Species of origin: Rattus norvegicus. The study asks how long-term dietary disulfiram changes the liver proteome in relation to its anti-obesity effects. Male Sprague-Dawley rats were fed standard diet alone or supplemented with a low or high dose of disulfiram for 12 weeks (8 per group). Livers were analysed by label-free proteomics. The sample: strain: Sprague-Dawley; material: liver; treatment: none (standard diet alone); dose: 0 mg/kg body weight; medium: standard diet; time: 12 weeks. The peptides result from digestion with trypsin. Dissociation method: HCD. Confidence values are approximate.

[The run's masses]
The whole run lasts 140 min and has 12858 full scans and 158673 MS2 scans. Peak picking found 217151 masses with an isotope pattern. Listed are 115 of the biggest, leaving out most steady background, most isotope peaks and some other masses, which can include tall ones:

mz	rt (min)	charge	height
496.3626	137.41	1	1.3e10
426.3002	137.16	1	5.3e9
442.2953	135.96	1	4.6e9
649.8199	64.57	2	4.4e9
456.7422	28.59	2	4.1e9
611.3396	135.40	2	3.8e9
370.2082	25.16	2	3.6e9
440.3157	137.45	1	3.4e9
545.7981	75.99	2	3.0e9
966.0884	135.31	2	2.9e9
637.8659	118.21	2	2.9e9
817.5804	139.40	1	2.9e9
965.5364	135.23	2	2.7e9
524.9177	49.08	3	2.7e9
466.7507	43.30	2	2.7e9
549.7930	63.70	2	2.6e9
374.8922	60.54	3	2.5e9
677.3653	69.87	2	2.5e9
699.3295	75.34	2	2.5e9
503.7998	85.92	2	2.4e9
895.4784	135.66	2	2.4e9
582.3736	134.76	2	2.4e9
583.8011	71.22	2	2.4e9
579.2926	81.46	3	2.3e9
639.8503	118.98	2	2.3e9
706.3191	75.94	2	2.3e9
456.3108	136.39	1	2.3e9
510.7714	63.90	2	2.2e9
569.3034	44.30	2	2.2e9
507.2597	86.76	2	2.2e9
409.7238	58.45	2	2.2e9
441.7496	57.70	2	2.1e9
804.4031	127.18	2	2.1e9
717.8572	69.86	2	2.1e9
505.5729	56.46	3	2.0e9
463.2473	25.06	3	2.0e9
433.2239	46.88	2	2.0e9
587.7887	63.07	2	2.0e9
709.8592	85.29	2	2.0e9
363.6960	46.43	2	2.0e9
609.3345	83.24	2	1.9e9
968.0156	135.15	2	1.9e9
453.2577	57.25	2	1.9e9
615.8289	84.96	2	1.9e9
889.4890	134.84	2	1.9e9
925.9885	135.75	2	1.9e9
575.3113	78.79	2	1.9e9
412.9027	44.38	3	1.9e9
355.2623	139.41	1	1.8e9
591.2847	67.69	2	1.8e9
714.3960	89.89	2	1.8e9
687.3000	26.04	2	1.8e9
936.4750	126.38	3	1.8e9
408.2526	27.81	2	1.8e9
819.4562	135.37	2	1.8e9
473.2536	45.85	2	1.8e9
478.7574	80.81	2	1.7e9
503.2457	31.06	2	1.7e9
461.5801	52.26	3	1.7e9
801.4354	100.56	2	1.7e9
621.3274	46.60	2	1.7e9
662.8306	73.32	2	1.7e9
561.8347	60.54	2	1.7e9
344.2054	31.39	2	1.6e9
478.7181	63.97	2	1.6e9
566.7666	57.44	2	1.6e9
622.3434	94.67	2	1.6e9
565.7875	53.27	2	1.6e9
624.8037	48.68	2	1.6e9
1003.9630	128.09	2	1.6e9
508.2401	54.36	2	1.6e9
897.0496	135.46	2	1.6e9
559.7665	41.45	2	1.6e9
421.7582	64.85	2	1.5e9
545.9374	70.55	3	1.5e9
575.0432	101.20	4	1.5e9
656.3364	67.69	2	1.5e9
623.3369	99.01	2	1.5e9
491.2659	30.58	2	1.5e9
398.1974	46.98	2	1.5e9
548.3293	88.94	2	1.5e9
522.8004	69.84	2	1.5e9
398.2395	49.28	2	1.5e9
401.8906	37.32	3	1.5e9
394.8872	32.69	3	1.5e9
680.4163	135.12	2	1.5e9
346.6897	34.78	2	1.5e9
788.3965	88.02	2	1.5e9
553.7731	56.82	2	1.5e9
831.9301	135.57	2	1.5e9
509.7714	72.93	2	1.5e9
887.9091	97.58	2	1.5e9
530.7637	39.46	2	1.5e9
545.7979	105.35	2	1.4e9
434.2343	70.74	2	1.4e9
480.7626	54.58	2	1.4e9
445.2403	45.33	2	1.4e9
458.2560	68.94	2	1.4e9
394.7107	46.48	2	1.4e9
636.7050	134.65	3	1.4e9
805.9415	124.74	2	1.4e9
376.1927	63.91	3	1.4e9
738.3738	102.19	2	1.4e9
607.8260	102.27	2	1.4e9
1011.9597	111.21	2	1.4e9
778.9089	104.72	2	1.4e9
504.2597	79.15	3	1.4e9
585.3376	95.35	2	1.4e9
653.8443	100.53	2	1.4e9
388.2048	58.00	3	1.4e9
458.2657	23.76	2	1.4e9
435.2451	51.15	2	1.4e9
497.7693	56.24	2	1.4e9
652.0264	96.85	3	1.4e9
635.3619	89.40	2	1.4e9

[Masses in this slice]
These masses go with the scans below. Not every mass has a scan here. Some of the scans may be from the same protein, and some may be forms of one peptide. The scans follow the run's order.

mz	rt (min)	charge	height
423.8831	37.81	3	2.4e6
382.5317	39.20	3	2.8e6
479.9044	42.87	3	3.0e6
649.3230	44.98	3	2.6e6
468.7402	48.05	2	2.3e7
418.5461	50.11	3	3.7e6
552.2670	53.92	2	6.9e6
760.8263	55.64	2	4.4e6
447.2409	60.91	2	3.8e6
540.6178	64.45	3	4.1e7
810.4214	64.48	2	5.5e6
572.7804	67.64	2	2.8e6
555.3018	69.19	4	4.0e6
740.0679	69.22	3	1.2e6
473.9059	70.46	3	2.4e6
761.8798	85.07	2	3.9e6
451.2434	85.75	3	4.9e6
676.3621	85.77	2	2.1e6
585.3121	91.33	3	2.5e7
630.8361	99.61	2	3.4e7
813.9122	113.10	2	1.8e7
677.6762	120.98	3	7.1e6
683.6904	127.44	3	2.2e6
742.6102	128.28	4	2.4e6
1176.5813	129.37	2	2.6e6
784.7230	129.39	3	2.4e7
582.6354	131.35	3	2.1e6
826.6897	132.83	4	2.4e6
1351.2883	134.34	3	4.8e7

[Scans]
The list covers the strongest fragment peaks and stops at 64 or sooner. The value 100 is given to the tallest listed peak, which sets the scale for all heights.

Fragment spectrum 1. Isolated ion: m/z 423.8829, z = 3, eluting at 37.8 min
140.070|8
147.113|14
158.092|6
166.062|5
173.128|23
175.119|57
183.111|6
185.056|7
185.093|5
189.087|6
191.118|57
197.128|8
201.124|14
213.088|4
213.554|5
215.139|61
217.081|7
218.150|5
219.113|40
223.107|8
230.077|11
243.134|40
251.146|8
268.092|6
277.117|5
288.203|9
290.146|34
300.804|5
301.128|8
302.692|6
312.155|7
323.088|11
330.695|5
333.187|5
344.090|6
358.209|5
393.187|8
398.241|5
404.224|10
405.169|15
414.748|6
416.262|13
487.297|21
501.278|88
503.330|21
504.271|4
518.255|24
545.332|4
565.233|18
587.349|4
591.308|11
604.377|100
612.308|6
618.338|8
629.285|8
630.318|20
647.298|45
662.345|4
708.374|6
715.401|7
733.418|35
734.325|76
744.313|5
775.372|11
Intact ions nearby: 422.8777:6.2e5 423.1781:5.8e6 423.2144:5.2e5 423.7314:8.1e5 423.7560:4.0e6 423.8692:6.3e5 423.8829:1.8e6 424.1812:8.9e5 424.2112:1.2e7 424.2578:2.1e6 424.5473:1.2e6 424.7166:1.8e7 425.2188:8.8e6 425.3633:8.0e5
Explained peaks:
  175.119 y1 +R
  288.203 y2 +L
  504.271 y4 +SE
  591.308 y5 +S
  662.345 y6 +A
  301.128 b2 +YH
  158.092 y1-NH3
Best candidate: YHLGHASSELR
Conf.: highly likely
Other contenders: nothing close
Protein: Apolipoprotein B-100 (Apob, Q7TMA5)
Probably co-isolated: AFEPATGR, 2+, precursor 424.72. Ions: b2 219.113, y3 333.187, y4 404.224, y5 501.278, y6 630.318

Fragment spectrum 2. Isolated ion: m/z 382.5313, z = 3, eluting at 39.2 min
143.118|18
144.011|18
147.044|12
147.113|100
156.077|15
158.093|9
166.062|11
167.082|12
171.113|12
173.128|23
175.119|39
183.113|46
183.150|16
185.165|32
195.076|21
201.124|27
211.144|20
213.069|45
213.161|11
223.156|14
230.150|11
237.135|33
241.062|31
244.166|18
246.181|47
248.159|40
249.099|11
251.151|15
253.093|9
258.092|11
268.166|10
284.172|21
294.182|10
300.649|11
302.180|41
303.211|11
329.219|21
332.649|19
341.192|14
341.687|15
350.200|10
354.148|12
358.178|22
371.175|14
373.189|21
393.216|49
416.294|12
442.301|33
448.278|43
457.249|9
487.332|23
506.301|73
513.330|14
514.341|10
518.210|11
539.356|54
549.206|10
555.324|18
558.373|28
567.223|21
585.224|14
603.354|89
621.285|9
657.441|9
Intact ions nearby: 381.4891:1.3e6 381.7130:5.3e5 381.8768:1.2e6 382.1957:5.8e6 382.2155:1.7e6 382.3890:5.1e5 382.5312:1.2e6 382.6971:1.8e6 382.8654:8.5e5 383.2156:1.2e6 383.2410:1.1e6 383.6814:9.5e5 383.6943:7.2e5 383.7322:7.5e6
Explained peaks:
  147.113 y1 +K
  248.159 y2 +T
  448.278 y4 +SL
  585.224 b6
  230.150 y2-H2O
  567.223 b6-H2O
Best candidate: GSHDSTISLTK
Conf.: highly likely
Other contenders: nothing close
Protein: Apolipoprotein B-100 (Apob, Q7TMA5)

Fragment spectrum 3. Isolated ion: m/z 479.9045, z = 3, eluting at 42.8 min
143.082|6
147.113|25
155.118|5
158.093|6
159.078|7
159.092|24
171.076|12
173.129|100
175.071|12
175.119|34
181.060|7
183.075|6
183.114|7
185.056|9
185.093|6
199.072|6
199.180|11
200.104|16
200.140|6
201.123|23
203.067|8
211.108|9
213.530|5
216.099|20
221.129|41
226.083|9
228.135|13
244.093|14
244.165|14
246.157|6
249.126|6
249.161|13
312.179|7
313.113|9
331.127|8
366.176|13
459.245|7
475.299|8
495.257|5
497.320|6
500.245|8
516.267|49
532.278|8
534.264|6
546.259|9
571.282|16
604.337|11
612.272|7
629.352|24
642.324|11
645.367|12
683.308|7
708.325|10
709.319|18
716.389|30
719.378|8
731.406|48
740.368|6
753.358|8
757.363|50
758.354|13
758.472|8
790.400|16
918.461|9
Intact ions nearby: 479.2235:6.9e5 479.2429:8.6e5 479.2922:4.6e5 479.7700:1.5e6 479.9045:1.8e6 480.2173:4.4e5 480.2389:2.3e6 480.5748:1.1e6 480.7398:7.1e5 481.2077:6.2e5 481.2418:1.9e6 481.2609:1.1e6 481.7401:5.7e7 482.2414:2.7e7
Explained peaks:
  175.119 y1 +R
  475.299 y4 +ATK
  604.337 y5 +E
  719.378 y6 +D
  790.400 y7 +A
  918.461 y8 +Q
  516.267 y9^2 +L
  244.093 b2 +NE
  158.093 y1-NH3
  226.083 b2-H2O
  216.099 a2
Best candidate: NEYLQADEATKR
Conf.: almost certain
Other contenders: nothing close
Protein: E3 ubiquitin-protein ligase RNF14 (Rnf14, A6J3G1)

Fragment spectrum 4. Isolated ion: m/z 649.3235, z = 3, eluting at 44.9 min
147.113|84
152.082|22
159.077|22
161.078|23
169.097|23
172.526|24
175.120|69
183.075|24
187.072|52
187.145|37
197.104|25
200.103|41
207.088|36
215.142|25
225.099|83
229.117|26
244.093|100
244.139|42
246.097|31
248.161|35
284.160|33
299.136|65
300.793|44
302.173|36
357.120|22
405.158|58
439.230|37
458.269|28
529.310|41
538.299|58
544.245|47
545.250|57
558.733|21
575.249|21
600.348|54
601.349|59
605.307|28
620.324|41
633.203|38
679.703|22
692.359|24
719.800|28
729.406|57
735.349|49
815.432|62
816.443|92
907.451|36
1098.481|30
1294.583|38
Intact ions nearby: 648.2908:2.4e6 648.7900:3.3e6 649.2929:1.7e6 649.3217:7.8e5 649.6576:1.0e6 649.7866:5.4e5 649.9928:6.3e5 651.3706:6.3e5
Explained peaks:
  147.113 y1 +K
  248.161 y2 +T
  620.324 y6
  735.349 y7 +D
  1294.583 y12
  225.099 b2 +HS
  439.230 b4 +TI
  538.299 b5 +V
  207.088 b2-H2O
  197.104 a2
  284.160 int STI-H2O
  302.173 int STI
Best candidate: HSTIVLDSNDKDSPTSTK isolated at M+1
Conf.: highly likely
Other contenders: nothing close
Protein: Rho GTPase-activating protein 12 (Arhgap12, A0A8I6AN18)

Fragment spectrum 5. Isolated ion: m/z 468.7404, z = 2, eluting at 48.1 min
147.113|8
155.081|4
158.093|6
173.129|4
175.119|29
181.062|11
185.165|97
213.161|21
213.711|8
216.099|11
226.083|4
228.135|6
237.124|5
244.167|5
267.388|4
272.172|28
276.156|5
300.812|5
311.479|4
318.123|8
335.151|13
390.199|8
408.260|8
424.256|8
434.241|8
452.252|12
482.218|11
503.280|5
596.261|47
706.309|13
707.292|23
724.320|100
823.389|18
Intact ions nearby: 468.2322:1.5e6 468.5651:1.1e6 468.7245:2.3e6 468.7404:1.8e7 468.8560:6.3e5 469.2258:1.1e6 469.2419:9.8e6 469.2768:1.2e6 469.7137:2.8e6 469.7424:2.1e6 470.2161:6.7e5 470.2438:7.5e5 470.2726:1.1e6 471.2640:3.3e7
Explained peaks:
  175.119 y1 +R
  335.151 y2 +C[+57.0215]
  482.218 y3 +F
  596.261 y4 +N
  724.320 y5 +Q
  823.389 y6 +V
  213.161 b2 +LV
  158.093 y1-NH3
  318.123 y2-NH3
  707.292 y5-NH3
  185.165 a2
  228.135 int VQ
Best candidate: LVQNFC[+57.0215]R
Conf.: almost certain
Other contenders: nothing close
Protein: Prothrombin (F2, P18292)

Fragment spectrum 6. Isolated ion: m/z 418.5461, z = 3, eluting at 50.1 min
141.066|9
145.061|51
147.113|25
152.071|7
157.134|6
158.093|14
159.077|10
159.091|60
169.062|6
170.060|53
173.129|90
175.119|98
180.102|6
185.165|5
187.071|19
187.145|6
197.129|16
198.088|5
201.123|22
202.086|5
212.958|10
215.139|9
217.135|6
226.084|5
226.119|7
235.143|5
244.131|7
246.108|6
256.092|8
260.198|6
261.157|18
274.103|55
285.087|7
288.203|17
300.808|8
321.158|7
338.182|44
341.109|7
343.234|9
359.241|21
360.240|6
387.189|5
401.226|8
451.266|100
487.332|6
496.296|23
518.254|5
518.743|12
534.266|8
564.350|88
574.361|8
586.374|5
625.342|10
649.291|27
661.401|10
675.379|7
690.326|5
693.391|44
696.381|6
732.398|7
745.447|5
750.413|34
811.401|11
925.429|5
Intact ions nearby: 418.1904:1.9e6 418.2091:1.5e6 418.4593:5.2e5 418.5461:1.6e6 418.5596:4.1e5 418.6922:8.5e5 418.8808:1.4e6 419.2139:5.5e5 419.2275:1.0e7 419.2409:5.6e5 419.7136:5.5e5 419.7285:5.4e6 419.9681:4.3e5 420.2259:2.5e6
Explained peaks:
  175.119 y1 +R
  288.203 y2 +I
  359.241 y3 +A
  496.296 y4 +H
  625.342 y5 +E
  696.381 y6 +A
  811.401 y7 +D
  201.123 b2 +SL
  158.093 y1-NH3
  518.254 y9-H2O^2
  518.743 y9-NH3^2
  173.129 a2
Best candidate: SLQNDAEHAIR
Conf.: almost certain
Other contenders: nothing close
Protein: Apolipoprotein B-100 (Apob, Q7TMA5)

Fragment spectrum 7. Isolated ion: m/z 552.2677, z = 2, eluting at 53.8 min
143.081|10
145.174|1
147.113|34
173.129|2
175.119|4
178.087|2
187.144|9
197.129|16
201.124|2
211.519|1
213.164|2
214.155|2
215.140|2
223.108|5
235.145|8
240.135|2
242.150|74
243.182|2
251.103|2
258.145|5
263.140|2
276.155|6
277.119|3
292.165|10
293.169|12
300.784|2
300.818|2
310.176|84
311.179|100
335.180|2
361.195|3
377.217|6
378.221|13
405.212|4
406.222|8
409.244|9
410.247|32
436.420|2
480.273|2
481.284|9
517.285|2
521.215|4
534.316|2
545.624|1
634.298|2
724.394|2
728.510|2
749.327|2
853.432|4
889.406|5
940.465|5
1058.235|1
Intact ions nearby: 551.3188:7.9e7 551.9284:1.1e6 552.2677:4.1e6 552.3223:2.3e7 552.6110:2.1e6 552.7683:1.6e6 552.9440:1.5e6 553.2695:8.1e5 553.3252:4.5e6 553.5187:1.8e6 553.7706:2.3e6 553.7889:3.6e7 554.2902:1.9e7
Explained peaks:
  147.113 y1 +K
  310.176 y2 +Y
  724.394 y6
  853.432 y7 +E
  940.465 y8 +S
  251.103 b2 +YS
  292.165 y2-H2O
  223.108 a2
Best candidate: YSEAETLYK
Conf.: almost certain
Other contenders: nothing close
Protein: Kinesin light chain 4 (Klc4, Q5PQM2)

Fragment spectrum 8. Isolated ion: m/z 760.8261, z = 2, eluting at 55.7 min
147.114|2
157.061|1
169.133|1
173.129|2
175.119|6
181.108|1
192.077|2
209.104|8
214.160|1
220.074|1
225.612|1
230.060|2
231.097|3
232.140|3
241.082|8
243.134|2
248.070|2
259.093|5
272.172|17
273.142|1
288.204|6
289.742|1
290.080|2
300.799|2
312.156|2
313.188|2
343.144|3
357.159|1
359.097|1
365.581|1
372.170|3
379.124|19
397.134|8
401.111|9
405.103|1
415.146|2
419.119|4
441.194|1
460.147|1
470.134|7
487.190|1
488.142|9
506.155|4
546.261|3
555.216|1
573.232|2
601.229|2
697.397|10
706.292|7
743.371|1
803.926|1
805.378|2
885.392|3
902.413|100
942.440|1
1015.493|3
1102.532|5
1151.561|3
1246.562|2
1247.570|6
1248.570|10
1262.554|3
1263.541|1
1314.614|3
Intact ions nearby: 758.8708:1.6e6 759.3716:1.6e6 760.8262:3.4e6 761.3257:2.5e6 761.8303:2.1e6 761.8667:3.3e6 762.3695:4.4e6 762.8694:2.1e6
Explained peaks:
  175.119 y1 +R
  232.140 y2 +G
  546.261 y5 +GQE
  706.292 y6 +C[+57.0215]
  902.413 y8 +PV
  1015.493 y9 +I
  1102.532 y10 +S
  1262.554 y11 +C[+57.0215]
  259.093 b2 +EE
  419.119 b3 +C[+57.0215]
  506.155 b4 +S
  885.392 y8-NH3
  241.082 b2-H2O
  401.111 b3-H2O
  488.142 b4-H2O
  601.229 b5-H2O
  231.097 a2
  220.074 int C[+57.0215]S-CO
  230.060 int C[+57.0215]S-H2O
  248.070 int C[+57.0215]S
  290.080 int EC[+57.0215]
  357.159 int PVC[+57.0215]
Best candidate: EEC[+57.0215]SIPVC[+57.0215]GQEGR
Conf.: almost certain
Other contenders: nothing close
Protein: Prothrombin (F2, P18292)

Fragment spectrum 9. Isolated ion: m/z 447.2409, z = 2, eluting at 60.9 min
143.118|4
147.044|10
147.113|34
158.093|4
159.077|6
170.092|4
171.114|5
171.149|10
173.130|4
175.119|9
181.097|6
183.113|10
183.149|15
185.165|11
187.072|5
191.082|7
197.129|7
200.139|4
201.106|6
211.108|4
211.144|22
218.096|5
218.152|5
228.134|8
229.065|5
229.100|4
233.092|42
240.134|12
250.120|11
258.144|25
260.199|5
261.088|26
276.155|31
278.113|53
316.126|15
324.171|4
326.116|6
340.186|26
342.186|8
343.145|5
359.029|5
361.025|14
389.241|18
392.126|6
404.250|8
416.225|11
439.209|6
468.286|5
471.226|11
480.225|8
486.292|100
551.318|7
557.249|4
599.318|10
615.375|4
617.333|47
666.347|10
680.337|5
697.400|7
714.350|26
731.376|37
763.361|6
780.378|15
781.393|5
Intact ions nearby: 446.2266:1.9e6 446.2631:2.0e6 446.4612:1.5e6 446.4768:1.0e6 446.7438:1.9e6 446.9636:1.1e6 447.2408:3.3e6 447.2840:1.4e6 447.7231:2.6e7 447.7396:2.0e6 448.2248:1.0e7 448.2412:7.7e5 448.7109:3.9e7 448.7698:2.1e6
Explained peaks:
  147.113 y1 +K
  260.199 y2 +I
  404.250 y4 +SG
  551.318 y5 +F
  666.347 y6 +D
  228.134 b2 +LN
  763.361 y7-NH3
  211.108 b2-NH3
  200.139 a2
Best candidate: LNDFSGIK
Conf.: highly likely
Other contenders: nothing close
Protein: Apolipoprotein B-100 (Apob, Q7TMA5)
Probably co-isolated: YNMPLEK, 2+, precursor 447.72. Ions: y2 276.155, b2 278.113, y3 389.241, y4 486.292, y5 617.333, y6 731.376

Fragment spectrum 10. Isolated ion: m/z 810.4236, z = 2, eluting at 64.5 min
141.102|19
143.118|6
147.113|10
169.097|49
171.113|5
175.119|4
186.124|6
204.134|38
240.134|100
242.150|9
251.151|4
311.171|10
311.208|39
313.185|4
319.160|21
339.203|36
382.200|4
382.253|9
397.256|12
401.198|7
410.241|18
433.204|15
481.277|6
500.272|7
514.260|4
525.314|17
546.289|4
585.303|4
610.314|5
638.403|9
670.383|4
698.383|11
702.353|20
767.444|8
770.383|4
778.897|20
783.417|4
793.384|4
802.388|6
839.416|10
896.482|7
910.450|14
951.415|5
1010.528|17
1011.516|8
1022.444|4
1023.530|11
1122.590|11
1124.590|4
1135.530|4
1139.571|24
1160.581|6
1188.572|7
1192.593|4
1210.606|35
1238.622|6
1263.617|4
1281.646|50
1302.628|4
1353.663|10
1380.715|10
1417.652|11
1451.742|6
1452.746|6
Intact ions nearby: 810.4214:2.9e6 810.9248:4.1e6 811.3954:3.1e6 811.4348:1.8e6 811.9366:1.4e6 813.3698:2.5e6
Explained peaks:
  147.113 y1 +K
  397.256 y3 +HI
  525.314 y5 +GA
  638.403 y6 +I
  767.444 y7 +E
  896.482 y8 +E
  1010.528 y9 +N
  1139.571 y10 +E
  1210.606 y11 +A
  1281.646 y12 +A
  1380.715 y13 +V
  1451.742 y14 +A
  169.097 b2 +PA
  240.134 b3 +A
  339.203 b4 +V
  410.241 b5 +A
  481.277 b6 +A
  610.314 b7 +E
  1192.593 y11-H2O
  1135.530 b12-NH3
  141.102 a2
  311.208 a4
  143.118 int AV-CO
  171.113 int AV
  242.150 int AAV
  251.151 int HI
  313.185 int AAVA
  1452.746 y14+i
Best candidate: PAAVAAENEEIGAHIK
Conf.: almost certain
Other contenders: nothing close
Protein: Talin 1 (Tln1, G3V852)

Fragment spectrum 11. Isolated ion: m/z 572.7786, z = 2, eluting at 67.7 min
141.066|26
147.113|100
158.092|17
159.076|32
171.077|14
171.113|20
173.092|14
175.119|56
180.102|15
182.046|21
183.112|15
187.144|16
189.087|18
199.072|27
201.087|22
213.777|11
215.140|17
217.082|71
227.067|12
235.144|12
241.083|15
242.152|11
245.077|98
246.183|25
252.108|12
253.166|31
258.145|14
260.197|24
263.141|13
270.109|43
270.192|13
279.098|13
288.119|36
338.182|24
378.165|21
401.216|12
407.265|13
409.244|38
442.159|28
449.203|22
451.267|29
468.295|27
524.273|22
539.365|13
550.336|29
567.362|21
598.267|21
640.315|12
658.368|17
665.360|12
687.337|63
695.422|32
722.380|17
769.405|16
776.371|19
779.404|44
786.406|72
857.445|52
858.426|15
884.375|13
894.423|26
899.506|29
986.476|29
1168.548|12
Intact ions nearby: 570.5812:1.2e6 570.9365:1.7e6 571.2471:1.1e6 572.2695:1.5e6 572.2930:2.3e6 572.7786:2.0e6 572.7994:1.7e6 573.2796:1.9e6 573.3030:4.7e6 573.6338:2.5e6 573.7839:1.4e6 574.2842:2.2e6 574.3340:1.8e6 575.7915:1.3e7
Explained peaks:
  147.113 y1 +K
  246.183 y2 +V
  409.244 y3 +Y
  524.273 y4 +D
  687.337 y5 +Y
  786.406 y6 +V
  857.445 y7 +A
  986.476 y8 +E
  159.076 b2 +AS
  288.119 b3 +E
  141.066 b2-H2O
  270.109 b3-H2O
  378.165 int VYD
  442.159 int YDY
  449.203 int AVYD
Best candidate: ASEAVYDYVK
Conf.: almost certain
Other contenders: nothing close
Protein: Apolipoprotein B-100 (Apob, Q7TMA5)
Probably co-isolated: IRPTVQEDGGDVIYR, 3+, precursor 573.30. Ions: y1 175.119, b2 270.192, y2 338.182, y3 451.267, b4 468.295, y4 550.336, b5 567.362, y5 665.360, b6 695.422, y6 722.380, y7 779.404

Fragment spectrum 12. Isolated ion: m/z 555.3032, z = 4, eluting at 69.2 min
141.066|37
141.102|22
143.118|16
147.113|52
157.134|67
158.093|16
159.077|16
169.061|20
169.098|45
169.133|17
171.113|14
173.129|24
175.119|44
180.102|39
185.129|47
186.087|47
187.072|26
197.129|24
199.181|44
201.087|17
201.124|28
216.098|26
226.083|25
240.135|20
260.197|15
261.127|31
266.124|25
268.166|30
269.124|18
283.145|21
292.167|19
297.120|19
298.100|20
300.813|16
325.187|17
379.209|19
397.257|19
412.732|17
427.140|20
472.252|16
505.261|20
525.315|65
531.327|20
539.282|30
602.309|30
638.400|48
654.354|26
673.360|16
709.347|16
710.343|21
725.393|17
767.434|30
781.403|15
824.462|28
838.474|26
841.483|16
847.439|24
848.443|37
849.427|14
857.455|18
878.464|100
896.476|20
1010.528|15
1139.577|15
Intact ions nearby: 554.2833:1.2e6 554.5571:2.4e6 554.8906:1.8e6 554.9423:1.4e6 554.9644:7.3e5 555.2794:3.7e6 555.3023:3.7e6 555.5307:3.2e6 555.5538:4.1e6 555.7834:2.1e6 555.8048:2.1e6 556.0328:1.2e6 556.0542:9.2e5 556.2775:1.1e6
Compared with scan 10, the neutral mass is about 598.35 Da heavier. Shared peaks include scan 10's y1, y3, y5, y6, y8, y9 and y10. Shifted by that mass: scan 10's b2 to 767.434 (b8 here), b3 to 838.474 (b9 here).
Explained peaks:
  147.113 y1 +K
  260.197 y2 +I
  397.257 y3 +H
  525.315 y5 +GA
  638.400 y6 +I
  896.476 y8 +EE
  1010.528 y9 +N
  1139.577 y10 +E
  185.129 b2 +LA
  767.434 b8
  838.474 b9 +A
  847.439 b17^2
  878.464 y8-H2O
  157.134 a2
  240.135 int PAA
  266.124 int GAH
  379.209 int IGAH
Best candidate: LASQAKPAAVAAENEEIGAHIK
Conf.: almost certain
Other contenders: nothing close
Protein: Talin 1 (Tln1, G3V852)

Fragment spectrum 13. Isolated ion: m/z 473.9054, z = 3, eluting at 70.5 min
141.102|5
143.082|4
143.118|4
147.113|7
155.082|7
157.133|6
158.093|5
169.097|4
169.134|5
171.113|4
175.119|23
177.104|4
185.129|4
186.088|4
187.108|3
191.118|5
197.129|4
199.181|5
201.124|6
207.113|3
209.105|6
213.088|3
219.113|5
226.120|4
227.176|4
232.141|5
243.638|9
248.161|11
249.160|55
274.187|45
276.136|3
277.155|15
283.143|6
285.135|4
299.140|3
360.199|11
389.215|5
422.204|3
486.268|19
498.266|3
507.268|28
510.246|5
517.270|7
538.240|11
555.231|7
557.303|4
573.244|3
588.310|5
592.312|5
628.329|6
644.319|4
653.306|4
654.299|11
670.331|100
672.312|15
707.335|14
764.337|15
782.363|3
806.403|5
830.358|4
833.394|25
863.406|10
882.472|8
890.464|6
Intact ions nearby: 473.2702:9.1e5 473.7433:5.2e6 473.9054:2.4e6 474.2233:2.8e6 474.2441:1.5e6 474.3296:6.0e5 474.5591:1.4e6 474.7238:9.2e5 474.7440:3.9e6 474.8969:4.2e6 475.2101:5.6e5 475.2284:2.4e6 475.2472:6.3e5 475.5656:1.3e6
Explained peaks:
  175.119 y1 +R
  274.187 y2 +V
  389.215 y3 +D
  486.268 y4 +P
  243.638 y4^2
  557.303 y5 +A
  882.472 y8 +PEV
  538.240 b5
  764.337 b7 +PE
  863.406 b8 +V
  158.093 y1-NH3
  155.082 a2
  226.120 a3
  510.246 a5
Best candidate: [-18.0106]-EAAFHPEVAPDVR
Conf.: more likely than not
Other contenders: nothing close
Protein: Talin 1 (Tln1, G3V852), if the peptide is right

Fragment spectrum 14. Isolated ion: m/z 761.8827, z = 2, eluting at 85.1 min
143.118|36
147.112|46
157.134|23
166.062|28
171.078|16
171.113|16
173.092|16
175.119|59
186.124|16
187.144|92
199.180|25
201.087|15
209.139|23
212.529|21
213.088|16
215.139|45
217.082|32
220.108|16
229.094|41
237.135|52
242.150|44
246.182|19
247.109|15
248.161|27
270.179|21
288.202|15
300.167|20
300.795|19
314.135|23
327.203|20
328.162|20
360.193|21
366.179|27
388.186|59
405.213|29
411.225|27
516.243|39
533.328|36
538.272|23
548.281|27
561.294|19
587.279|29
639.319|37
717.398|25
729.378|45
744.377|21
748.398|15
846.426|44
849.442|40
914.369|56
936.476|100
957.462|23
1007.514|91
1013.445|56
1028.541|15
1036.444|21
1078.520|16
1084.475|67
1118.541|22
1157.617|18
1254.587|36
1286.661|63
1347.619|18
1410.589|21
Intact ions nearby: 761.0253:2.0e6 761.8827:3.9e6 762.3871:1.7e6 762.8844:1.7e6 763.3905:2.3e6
Explained peaks:
  147.112 y1 +K
  248.161 y2 +T
  411.225 y3 +Y
  548.281 y4 +H
  748.398 y6 +SL
  849.442 y7 +T
  936.476 y8 +S
  1007.514 y9 +A
  388.186 b3 +[-17.0265]-QYL
  516.243 b4 +Q
  587.279 b5 +A
  1118.541 y10-NH3
  957.462 b9-H2O
  247.109 a2
  360.193 a3
  405.213 int YLQ
Best candidate: [-17.0265]-QYLQASTSLHYTK
Conf.: almost certain
Other contenders: nothing close
Protein: Apolipoprotein B-100 (Apob, Q7TMA5)

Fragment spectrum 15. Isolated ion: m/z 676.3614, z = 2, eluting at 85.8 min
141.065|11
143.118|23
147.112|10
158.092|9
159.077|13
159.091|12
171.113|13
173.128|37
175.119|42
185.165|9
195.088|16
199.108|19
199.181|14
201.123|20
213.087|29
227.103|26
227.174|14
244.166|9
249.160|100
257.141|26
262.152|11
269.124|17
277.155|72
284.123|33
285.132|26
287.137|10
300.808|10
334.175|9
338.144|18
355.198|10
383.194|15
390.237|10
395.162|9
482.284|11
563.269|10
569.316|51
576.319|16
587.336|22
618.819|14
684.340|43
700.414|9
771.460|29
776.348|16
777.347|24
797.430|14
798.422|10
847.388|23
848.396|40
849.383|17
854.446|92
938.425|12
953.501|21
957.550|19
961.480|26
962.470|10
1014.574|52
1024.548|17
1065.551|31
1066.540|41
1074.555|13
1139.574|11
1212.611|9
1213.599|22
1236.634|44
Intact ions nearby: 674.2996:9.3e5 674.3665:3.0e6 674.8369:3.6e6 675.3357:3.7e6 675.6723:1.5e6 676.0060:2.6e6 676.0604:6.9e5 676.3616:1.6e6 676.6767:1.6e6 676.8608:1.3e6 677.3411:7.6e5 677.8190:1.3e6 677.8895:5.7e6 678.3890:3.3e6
Explained peaks:
  175.119 y1 +R
  587.336 y5
  700.414 y6 +L
  771.460 y7 +A
  957.550 y9 +SV
  1014.574 y10 +G
  576.319 y11^2 +H
  338.144 b3 +AEH
  395.162 b4 +G
  383.194 b8^2
  158.092 y1-NH3
Best candidate: AEHGSVALPAIMR
Conf.: almost certain
Other contenders: nothing close
Protein: Talin 1 (Tln1, G3V852)

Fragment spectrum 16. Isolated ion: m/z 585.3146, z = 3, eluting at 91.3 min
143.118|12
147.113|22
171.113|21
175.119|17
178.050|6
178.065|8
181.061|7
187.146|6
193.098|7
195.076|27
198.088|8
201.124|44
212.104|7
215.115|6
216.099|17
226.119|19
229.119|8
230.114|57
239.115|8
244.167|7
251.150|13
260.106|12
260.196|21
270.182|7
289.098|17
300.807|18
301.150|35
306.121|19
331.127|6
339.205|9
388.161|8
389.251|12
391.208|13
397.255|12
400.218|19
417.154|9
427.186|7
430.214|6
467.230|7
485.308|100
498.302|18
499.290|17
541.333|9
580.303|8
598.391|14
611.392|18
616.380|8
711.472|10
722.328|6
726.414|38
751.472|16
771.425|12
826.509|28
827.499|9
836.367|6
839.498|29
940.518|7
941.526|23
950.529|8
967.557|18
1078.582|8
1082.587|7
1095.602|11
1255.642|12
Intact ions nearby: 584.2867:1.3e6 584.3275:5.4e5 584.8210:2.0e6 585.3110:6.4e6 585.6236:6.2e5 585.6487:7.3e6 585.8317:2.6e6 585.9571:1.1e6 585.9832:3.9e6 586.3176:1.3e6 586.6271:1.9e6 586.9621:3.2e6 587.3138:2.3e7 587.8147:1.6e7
Explained peaks:
  147.113 y1 +K
  260.196 y2 +L
  397.255 y3 +H
  498.302 y4 +T
  611.392 y5 +L
  726.414 y6 +D
  839.498 y7 +L
  967.557 y8 +Q
  1095.602 y9 +Q
  1255.642 y10 +C[+57.0215]
  230.114 b2 +TQ
  301.150 b3 +A
  400.218 b4 +V
  499.290 b5 +V
  950.529 y8-NH3
  1078.582 y9-NH3
  212.104 b2-H2O
  270.182 int AVV
  388.161 int VC[+57.0215]Q
  417.154 int C[+57.0215]QQ
  430.214 int AVVC[+57.0215]
Best candidate: TQAVVC[+57.0215]QQLDLTHLK
Conf.: almost certain
Other contenders: nothing close
Protein: ATP-binding cassette sub-family E member 1 (Abce1, A6IYH8)

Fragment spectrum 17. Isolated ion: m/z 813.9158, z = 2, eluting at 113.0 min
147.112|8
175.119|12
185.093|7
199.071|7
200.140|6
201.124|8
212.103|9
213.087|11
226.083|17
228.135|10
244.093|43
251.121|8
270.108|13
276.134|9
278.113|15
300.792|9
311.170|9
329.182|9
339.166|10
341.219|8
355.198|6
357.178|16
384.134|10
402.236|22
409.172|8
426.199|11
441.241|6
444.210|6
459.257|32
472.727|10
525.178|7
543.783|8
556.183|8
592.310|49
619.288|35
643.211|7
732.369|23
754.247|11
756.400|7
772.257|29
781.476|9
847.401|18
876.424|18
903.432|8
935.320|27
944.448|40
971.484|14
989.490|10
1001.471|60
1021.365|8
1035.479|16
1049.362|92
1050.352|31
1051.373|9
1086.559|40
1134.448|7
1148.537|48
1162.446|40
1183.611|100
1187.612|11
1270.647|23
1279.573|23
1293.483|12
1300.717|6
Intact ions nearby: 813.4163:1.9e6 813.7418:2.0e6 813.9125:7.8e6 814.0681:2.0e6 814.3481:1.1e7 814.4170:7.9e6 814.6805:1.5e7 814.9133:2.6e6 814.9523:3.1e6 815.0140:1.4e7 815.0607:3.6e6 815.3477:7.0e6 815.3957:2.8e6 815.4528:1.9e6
Explained peaks:
  175.119 y1 +R
  876.424 y7
  1086.559 y9 +PL
  543.783 y9^2
  1183.611 y10 +P
  592.310 y10^2
  1270.647 y11 +S
  244.093 b2 +EN
  357.178 b3 +L
  444.210 b4 +S
  226.083 b2-H2O
  339.166 b3-H2O
  426.199 b4-H2O
  329.182 a3
Best candidate: ENLSPPLGEC[+57.0215]LLER
Conf.: almost certain
Other contenders: nothing close
Protein: Prothrombin (F2, P18292)

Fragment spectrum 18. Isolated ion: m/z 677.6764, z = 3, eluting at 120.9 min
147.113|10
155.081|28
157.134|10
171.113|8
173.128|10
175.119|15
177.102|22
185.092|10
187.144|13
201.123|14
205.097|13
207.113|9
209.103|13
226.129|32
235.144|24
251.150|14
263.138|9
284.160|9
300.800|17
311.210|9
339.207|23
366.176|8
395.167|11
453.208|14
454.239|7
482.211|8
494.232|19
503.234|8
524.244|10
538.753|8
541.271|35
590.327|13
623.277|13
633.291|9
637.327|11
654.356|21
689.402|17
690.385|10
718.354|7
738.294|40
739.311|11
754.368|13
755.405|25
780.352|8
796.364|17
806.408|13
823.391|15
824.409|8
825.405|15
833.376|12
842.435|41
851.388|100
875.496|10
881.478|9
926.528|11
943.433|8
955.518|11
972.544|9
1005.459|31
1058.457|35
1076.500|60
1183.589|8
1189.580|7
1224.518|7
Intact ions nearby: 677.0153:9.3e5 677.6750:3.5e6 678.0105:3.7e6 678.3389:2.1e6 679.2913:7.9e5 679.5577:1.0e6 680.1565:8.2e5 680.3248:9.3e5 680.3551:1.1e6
Explained peaks:
  147.113 y1 +K
  590.327 y5
  689.402 y6 +V
  875.496 y8 +SV
  972.544 y9 +P
  633.291 b5
  796.364 b6 +Y
  943.433 b7 +F
  1058.457 b8 +D
  955.518 y9-NH3
  1224.518 b10-H2O
  833.376 b14-H2O^2
Best candidate: AFREEYFDPSVVGWTVK isolated at M+1
Conf.: highly likely
Other contenders: nothing close
Protein: Apolipoprotein B-100 (Apob, Q7TMA5)

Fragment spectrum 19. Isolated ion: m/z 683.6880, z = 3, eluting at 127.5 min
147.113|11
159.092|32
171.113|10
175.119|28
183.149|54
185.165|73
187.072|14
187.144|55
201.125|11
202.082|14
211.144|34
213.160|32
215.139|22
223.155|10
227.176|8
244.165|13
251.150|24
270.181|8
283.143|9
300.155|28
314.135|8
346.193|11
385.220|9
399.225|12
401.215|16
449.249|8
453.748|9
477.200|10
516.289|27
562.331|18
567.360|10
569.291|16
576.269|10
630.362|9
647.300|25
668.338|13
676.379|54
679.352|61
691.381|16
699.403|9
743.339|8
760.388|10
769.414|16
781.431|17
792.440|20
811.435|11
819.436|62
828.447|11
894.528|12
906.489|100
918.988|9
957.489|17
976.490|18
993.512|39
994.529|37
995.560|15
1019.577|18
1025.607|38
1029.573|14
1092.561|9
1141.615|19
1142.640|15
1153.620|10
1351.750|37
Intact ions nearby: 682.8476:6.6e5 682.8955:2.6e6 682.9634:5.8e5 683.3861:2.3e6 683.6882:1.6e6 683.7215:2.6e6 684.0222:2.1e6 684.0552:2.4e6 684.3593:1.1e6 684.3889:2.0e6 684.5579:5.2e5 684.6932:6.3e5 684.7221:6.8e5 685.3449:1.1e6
Explained peaks:
  175.119 y1 +R
  516.289 y4 +NNI
  679.352 y5 +Y
  792.440 y6 +L
  453.748 y7^2 +N
  993.512 y8 +S
  215.139 b2 +TI
  699.403 b6
  828.447 b7 +E
  957.489 b8 +E
  385.220 y3-NH3
  976.490 y8-NH3
  187.144 a2
Best candidate: TIKDLQEEVSNLYNNIR
Conf.: highly likely
Other contenders: nothing close

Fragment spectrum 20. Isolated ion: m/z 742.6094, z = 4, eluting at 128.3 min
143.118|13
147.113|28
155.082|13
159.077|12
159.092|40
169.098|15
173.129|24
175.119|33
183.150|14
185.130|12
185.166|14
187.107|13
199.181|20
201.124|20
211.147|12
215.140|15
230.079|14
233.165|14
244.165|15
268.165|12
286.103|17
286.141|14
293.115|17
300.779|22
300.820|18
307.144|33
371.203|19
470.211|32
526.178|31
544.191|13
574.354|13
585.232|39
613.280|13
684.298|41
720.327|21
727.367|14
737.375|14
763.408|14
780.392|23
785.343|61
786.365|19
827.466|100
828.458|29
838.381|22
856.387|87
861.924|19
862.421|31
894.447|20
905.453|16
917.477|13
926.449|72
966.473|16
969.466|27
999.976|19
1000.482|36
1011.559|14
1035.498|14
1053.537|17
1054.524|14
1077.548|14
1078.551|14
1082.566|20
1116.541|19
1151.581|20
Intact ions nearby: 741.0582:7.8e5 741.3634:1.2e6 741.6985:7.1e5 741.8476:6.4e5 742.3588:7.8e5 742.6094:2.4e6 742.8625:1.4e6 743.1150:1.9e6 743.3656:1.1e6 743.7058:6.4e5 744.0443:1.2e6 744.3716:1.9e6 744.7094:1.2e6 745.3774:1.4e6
Explained peaks:
  147.113 y1 +K
  307.144 y2 +C[+57.0215]
  470.211 y3 +Y
  585.232 y4 +D
  293.115 y4^2
  684.298 y5 +V
  785.343 y6 +T
  856.387 y7 +A
  969.466 y8 +L
  1116.541 y9 +F
  371.203 b3 +RVD
  720.327 b6 +AYD
  780.392 b14^2
  861.924 b15^2 +Y
  926.449 b16^2 +E
  999.976 b17^2 +F
  838.381 y7-H2O
  286.141 int VDA
  862.421 b15^2+i
  1000.482 b17^2+i
Best candidate: RVDAYDRPELSLGSYEFLATVDYC[+57.0215]K
Conf.: almost certain
Other contenders: nothing close
Protein: SEC24 homolog C, COPII coat complex component (Sec24c, A0A0G2K626)

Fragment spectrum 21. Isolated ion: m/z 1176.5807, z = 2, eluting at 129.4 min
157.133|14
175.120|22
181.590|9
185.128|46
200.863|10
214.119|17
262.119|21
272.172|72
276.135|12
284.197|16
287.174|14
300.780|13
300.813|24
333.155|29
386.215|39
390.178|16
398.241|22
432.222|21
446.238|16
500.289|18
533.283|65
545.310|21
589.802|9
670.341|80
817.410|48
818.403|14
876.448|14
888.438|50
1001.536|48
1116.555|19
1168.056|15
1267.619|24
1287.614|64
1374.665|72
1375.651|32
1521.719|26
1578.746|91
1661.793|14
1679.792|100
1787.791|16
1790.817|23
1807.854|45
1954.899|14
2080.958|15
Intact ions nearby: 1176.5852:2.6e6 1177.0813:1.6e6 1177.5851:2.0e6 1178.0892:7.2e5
Explained peaks:
  175.120 y1 +R
  272.172 y2 +P
  386.215 y3 +N
  533.283 y4 +F
  670.341 y5 +H
  817.410 y6 +F
  888.438 y7 +A
  1001.536 y8 +I
  1116.555 y9 +D
  1287.614 y11 +GN
  1374.665 y12 +S
  1521.719 y13 +F
  1578.746 y14 +G
  1679.792 y15 +T
  1807.854 y16 +Q
  1954.899 y17 +F
  185.128 b2 +IA
  284.197 b3 +V
  398.241 b4 +N
  545.310 b5 +F
  2080.958 b19
  1661.793 y15-H2O
  1790.817 y16-NH3
  157.133 a2
  1168.056 prec-NH3^2
  214.119 int VN
  262.119 int NF
  276.135 int FQ
  390.178 int NFQ
  432.222 int AVNF
Best candidate: IAVNFQTGFSGNDIAFHFNPR
Conf.: almost certain
Other contenders: nothing close
Protein: Galectin-9 (Lgals9, P97840)

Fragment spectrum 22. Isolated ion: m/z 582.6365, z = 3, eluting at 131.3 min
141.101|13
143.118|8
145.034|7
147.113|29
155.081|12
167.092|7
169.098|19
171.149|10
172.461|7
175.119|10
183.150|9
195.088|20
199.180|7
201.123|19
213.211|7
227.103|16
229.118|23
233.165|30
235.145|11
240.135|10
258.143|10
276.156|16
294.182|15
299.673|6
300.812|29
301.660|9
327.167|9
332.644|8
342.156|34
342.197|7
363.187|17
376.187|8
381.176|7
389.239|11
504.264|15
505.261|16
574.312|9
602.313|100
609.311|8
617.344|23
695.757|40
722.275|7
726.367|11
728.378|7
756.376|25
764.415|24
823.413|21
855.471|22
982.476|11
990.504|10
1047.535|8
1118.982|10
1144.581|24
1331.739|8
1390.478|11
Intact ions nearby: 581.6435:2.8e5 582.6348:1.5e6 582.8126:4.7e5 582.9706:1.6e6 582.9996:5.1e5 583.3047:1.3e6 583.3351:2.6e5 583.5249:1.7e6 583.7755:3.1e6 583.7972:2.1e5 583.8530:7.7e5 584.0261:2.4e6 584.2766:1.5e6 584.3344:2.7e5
Explained peaks:
  147.113 y1 +K
  276.156 y2 +E
  389.239 y3 +I
  504.264 y4 +D
  617.344 y5 +L
  764.415 y6 +F
  990.504 y8 +PE
  1047.535 y9 +G
  1144.581 y10 +P
  602.313 b5
  301.660 b5^2
  756.376 b7 +PG
  982.476 b9 +PE
  258.143 y2-H2O
  233.165 a2
  574.312 a5
  342.156 int FGH
  376.187 int FLD
  381.176 int PGPE
Best candidate: LFGHFPGPEFLDIEK
Conf.: almost certain
Other contenders: nothing close
Protein: Rho GTPase-activating protein 12 (Arhgap12, A0A8I6AN18)

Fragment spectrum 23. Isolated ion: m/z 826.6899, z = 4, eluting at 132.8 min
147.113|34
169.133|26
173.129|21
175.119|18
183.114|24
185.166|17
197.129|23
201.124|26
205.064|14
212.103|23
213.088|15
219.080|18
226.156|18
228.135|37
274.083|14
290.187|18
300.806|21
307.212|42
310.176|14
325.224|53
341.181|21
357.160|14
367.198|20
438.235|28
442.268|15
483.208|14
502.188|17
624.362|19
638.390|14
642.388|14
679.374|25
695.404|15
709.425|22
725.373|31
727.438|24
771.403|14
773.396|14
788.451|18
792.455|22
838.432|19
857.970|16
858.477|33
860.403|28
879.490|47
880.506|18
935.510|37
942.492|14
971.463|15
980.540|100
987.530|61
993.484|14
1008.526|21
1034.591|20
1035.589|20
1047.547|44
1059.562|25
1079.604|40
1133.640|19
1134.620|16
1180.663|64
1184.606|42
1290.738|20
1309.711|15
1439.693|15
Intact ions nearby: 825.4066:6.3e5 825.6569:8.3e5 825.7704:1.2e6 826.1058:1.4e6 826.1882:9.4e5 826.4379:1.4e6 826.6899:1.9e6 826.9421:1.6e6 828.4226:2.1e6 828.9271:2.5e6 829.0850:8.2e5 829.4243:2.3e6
Explained peaks:
  147.113 y1 +K
  310.176 y2 +Y
  367.198 y3 +G
  438.235 y4 +A
  679.374 y6 +LQ
  792.455 y7 +L
  879.490 y8 +S
  980.540 y9 +T
  1079.604 y10 +V
  1180.663 y11 +T
  1059.562 y19^2
  226.156 b2 +KP
  325.224 b3 +V
  771.403 b7
  1047.547 b9 +YI
  1184.606 b10 +H
  307.212 b3-H2O
  341.181 int PDK
  357.160 int PVC[+57.0215]
  442.268 int SLLQ
Best candidate: KPVPFSDYIHPVC[+57.0215]LPDKQTVTSLLQAGYK isolated at M+2
Conf.: almost certain
Other contenders: nothing close
Protein: Prothrombin (F2, P18292)

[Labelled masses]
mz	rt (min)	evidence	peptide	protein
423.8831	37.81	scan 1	YHLGHASSELR	Apob
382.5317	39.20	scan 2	GSHDSTISLTK	Apob
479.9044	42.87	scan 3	NEYLQADEATKR	Rnf14
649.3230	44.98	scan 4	HSTIVLDSNDKDSPTSTK isolated at M+1	Arhgap12
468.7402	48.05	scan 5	LVQNFC[+57.0215]R	F2
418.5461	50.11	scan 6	SLQNDAEHAIR	Apob
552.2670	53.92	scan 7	YSEAETLYK	Klc4
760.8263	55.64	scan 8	EEC[+57.0215]SIPVC[+57.0215]GQEGR	F2
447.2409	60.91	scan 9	LNDFSGIK	Apob
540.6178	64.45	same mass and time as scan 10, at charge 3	PAAVAAENEEIGAHIK	Tln1
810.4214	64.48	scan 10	PAAVAAENEEIGAHIK	Tln1
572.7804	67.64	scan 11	ASEAVYDYVK	Apob
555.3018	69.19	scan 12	LASQAKPAAVAAENEEIGAHIK	Tln1
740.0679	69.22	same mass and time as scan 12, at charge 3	LASQAKPAAVAAENEEIGAHIK	Tln1
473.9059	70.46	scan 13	[-18.0106]-EAAFHPEVAPDVR (uncertain)	Tln1, if the peptide is right
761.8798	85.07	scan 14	[-17.0265]-QYLQASTSLHYTK	Apob
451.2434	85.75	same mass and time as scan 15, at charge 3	AEHGSVALPAIMR	Tln1
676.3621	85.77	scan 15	AEHGSVALPAIMR	Tln1
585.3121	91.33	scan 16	TQAVVC[+57.0215]QQLDLTHLK	Abce1
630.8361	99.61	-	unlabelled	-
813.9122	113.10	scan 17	ENLSPPLGEC[+57.0215]LLER	F2
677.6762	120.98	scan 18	AFREEYFDPSVVGWTVK isolated at M+1	Apob
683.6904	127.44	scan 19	TIKDLQEEVSNLYNNIR	-
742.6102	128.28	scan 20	RVDAYDRPELSLGSYEFLATVDYC[+57.0215]K	Sec24c
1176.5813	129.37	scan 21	IAVNFQTGFSGNDIAFHFNPR	Lgals9
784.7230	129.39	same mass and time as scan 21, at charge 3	IAVNFQTGFSGNDIAFHFNPR	Lgals9
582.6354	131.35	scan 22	LFGHFPGPEFLDIEK	Arhgap12
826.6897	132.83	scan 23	KPVPFSDYIHPVC[+57.0215]LPDKQTVTSLLQAGYK isolated at M+2	F2
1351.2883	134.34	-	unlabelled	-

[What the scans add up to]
- Scans 1, 2, 6, 9, 11, 14 and 18: 7 peptides of Apolipoprotein B-100 (Apob, Q7TMA5). These scans cover residues 3371-3381, 3658-3670, 3695-3702, 4010-4019, 4021-4031, 4033-4043 and 4291-4307 of its 4743 residues.
- Scans 4 and 22: 2 peptides of Rho GTPase-activating protein 12 (Arhgap12, A0A8I6AN18). These scans cover residues 174-188 and 419-436 of its 843 residues.
- Scans 5, 8, 17 and 23: 4 peptides of Prothrombin (F2, P18292). These scans cover residues 180-192, 206-219, 259-265 and 466-494 of its 617 residues.
- Scans 10, 12 and 15: 3 peptides of Talin 1 (Tln1, G3V852). These scans cover residues 491-503 and 1945-1966 of its 2590 residues. Scan 13 may belong here too.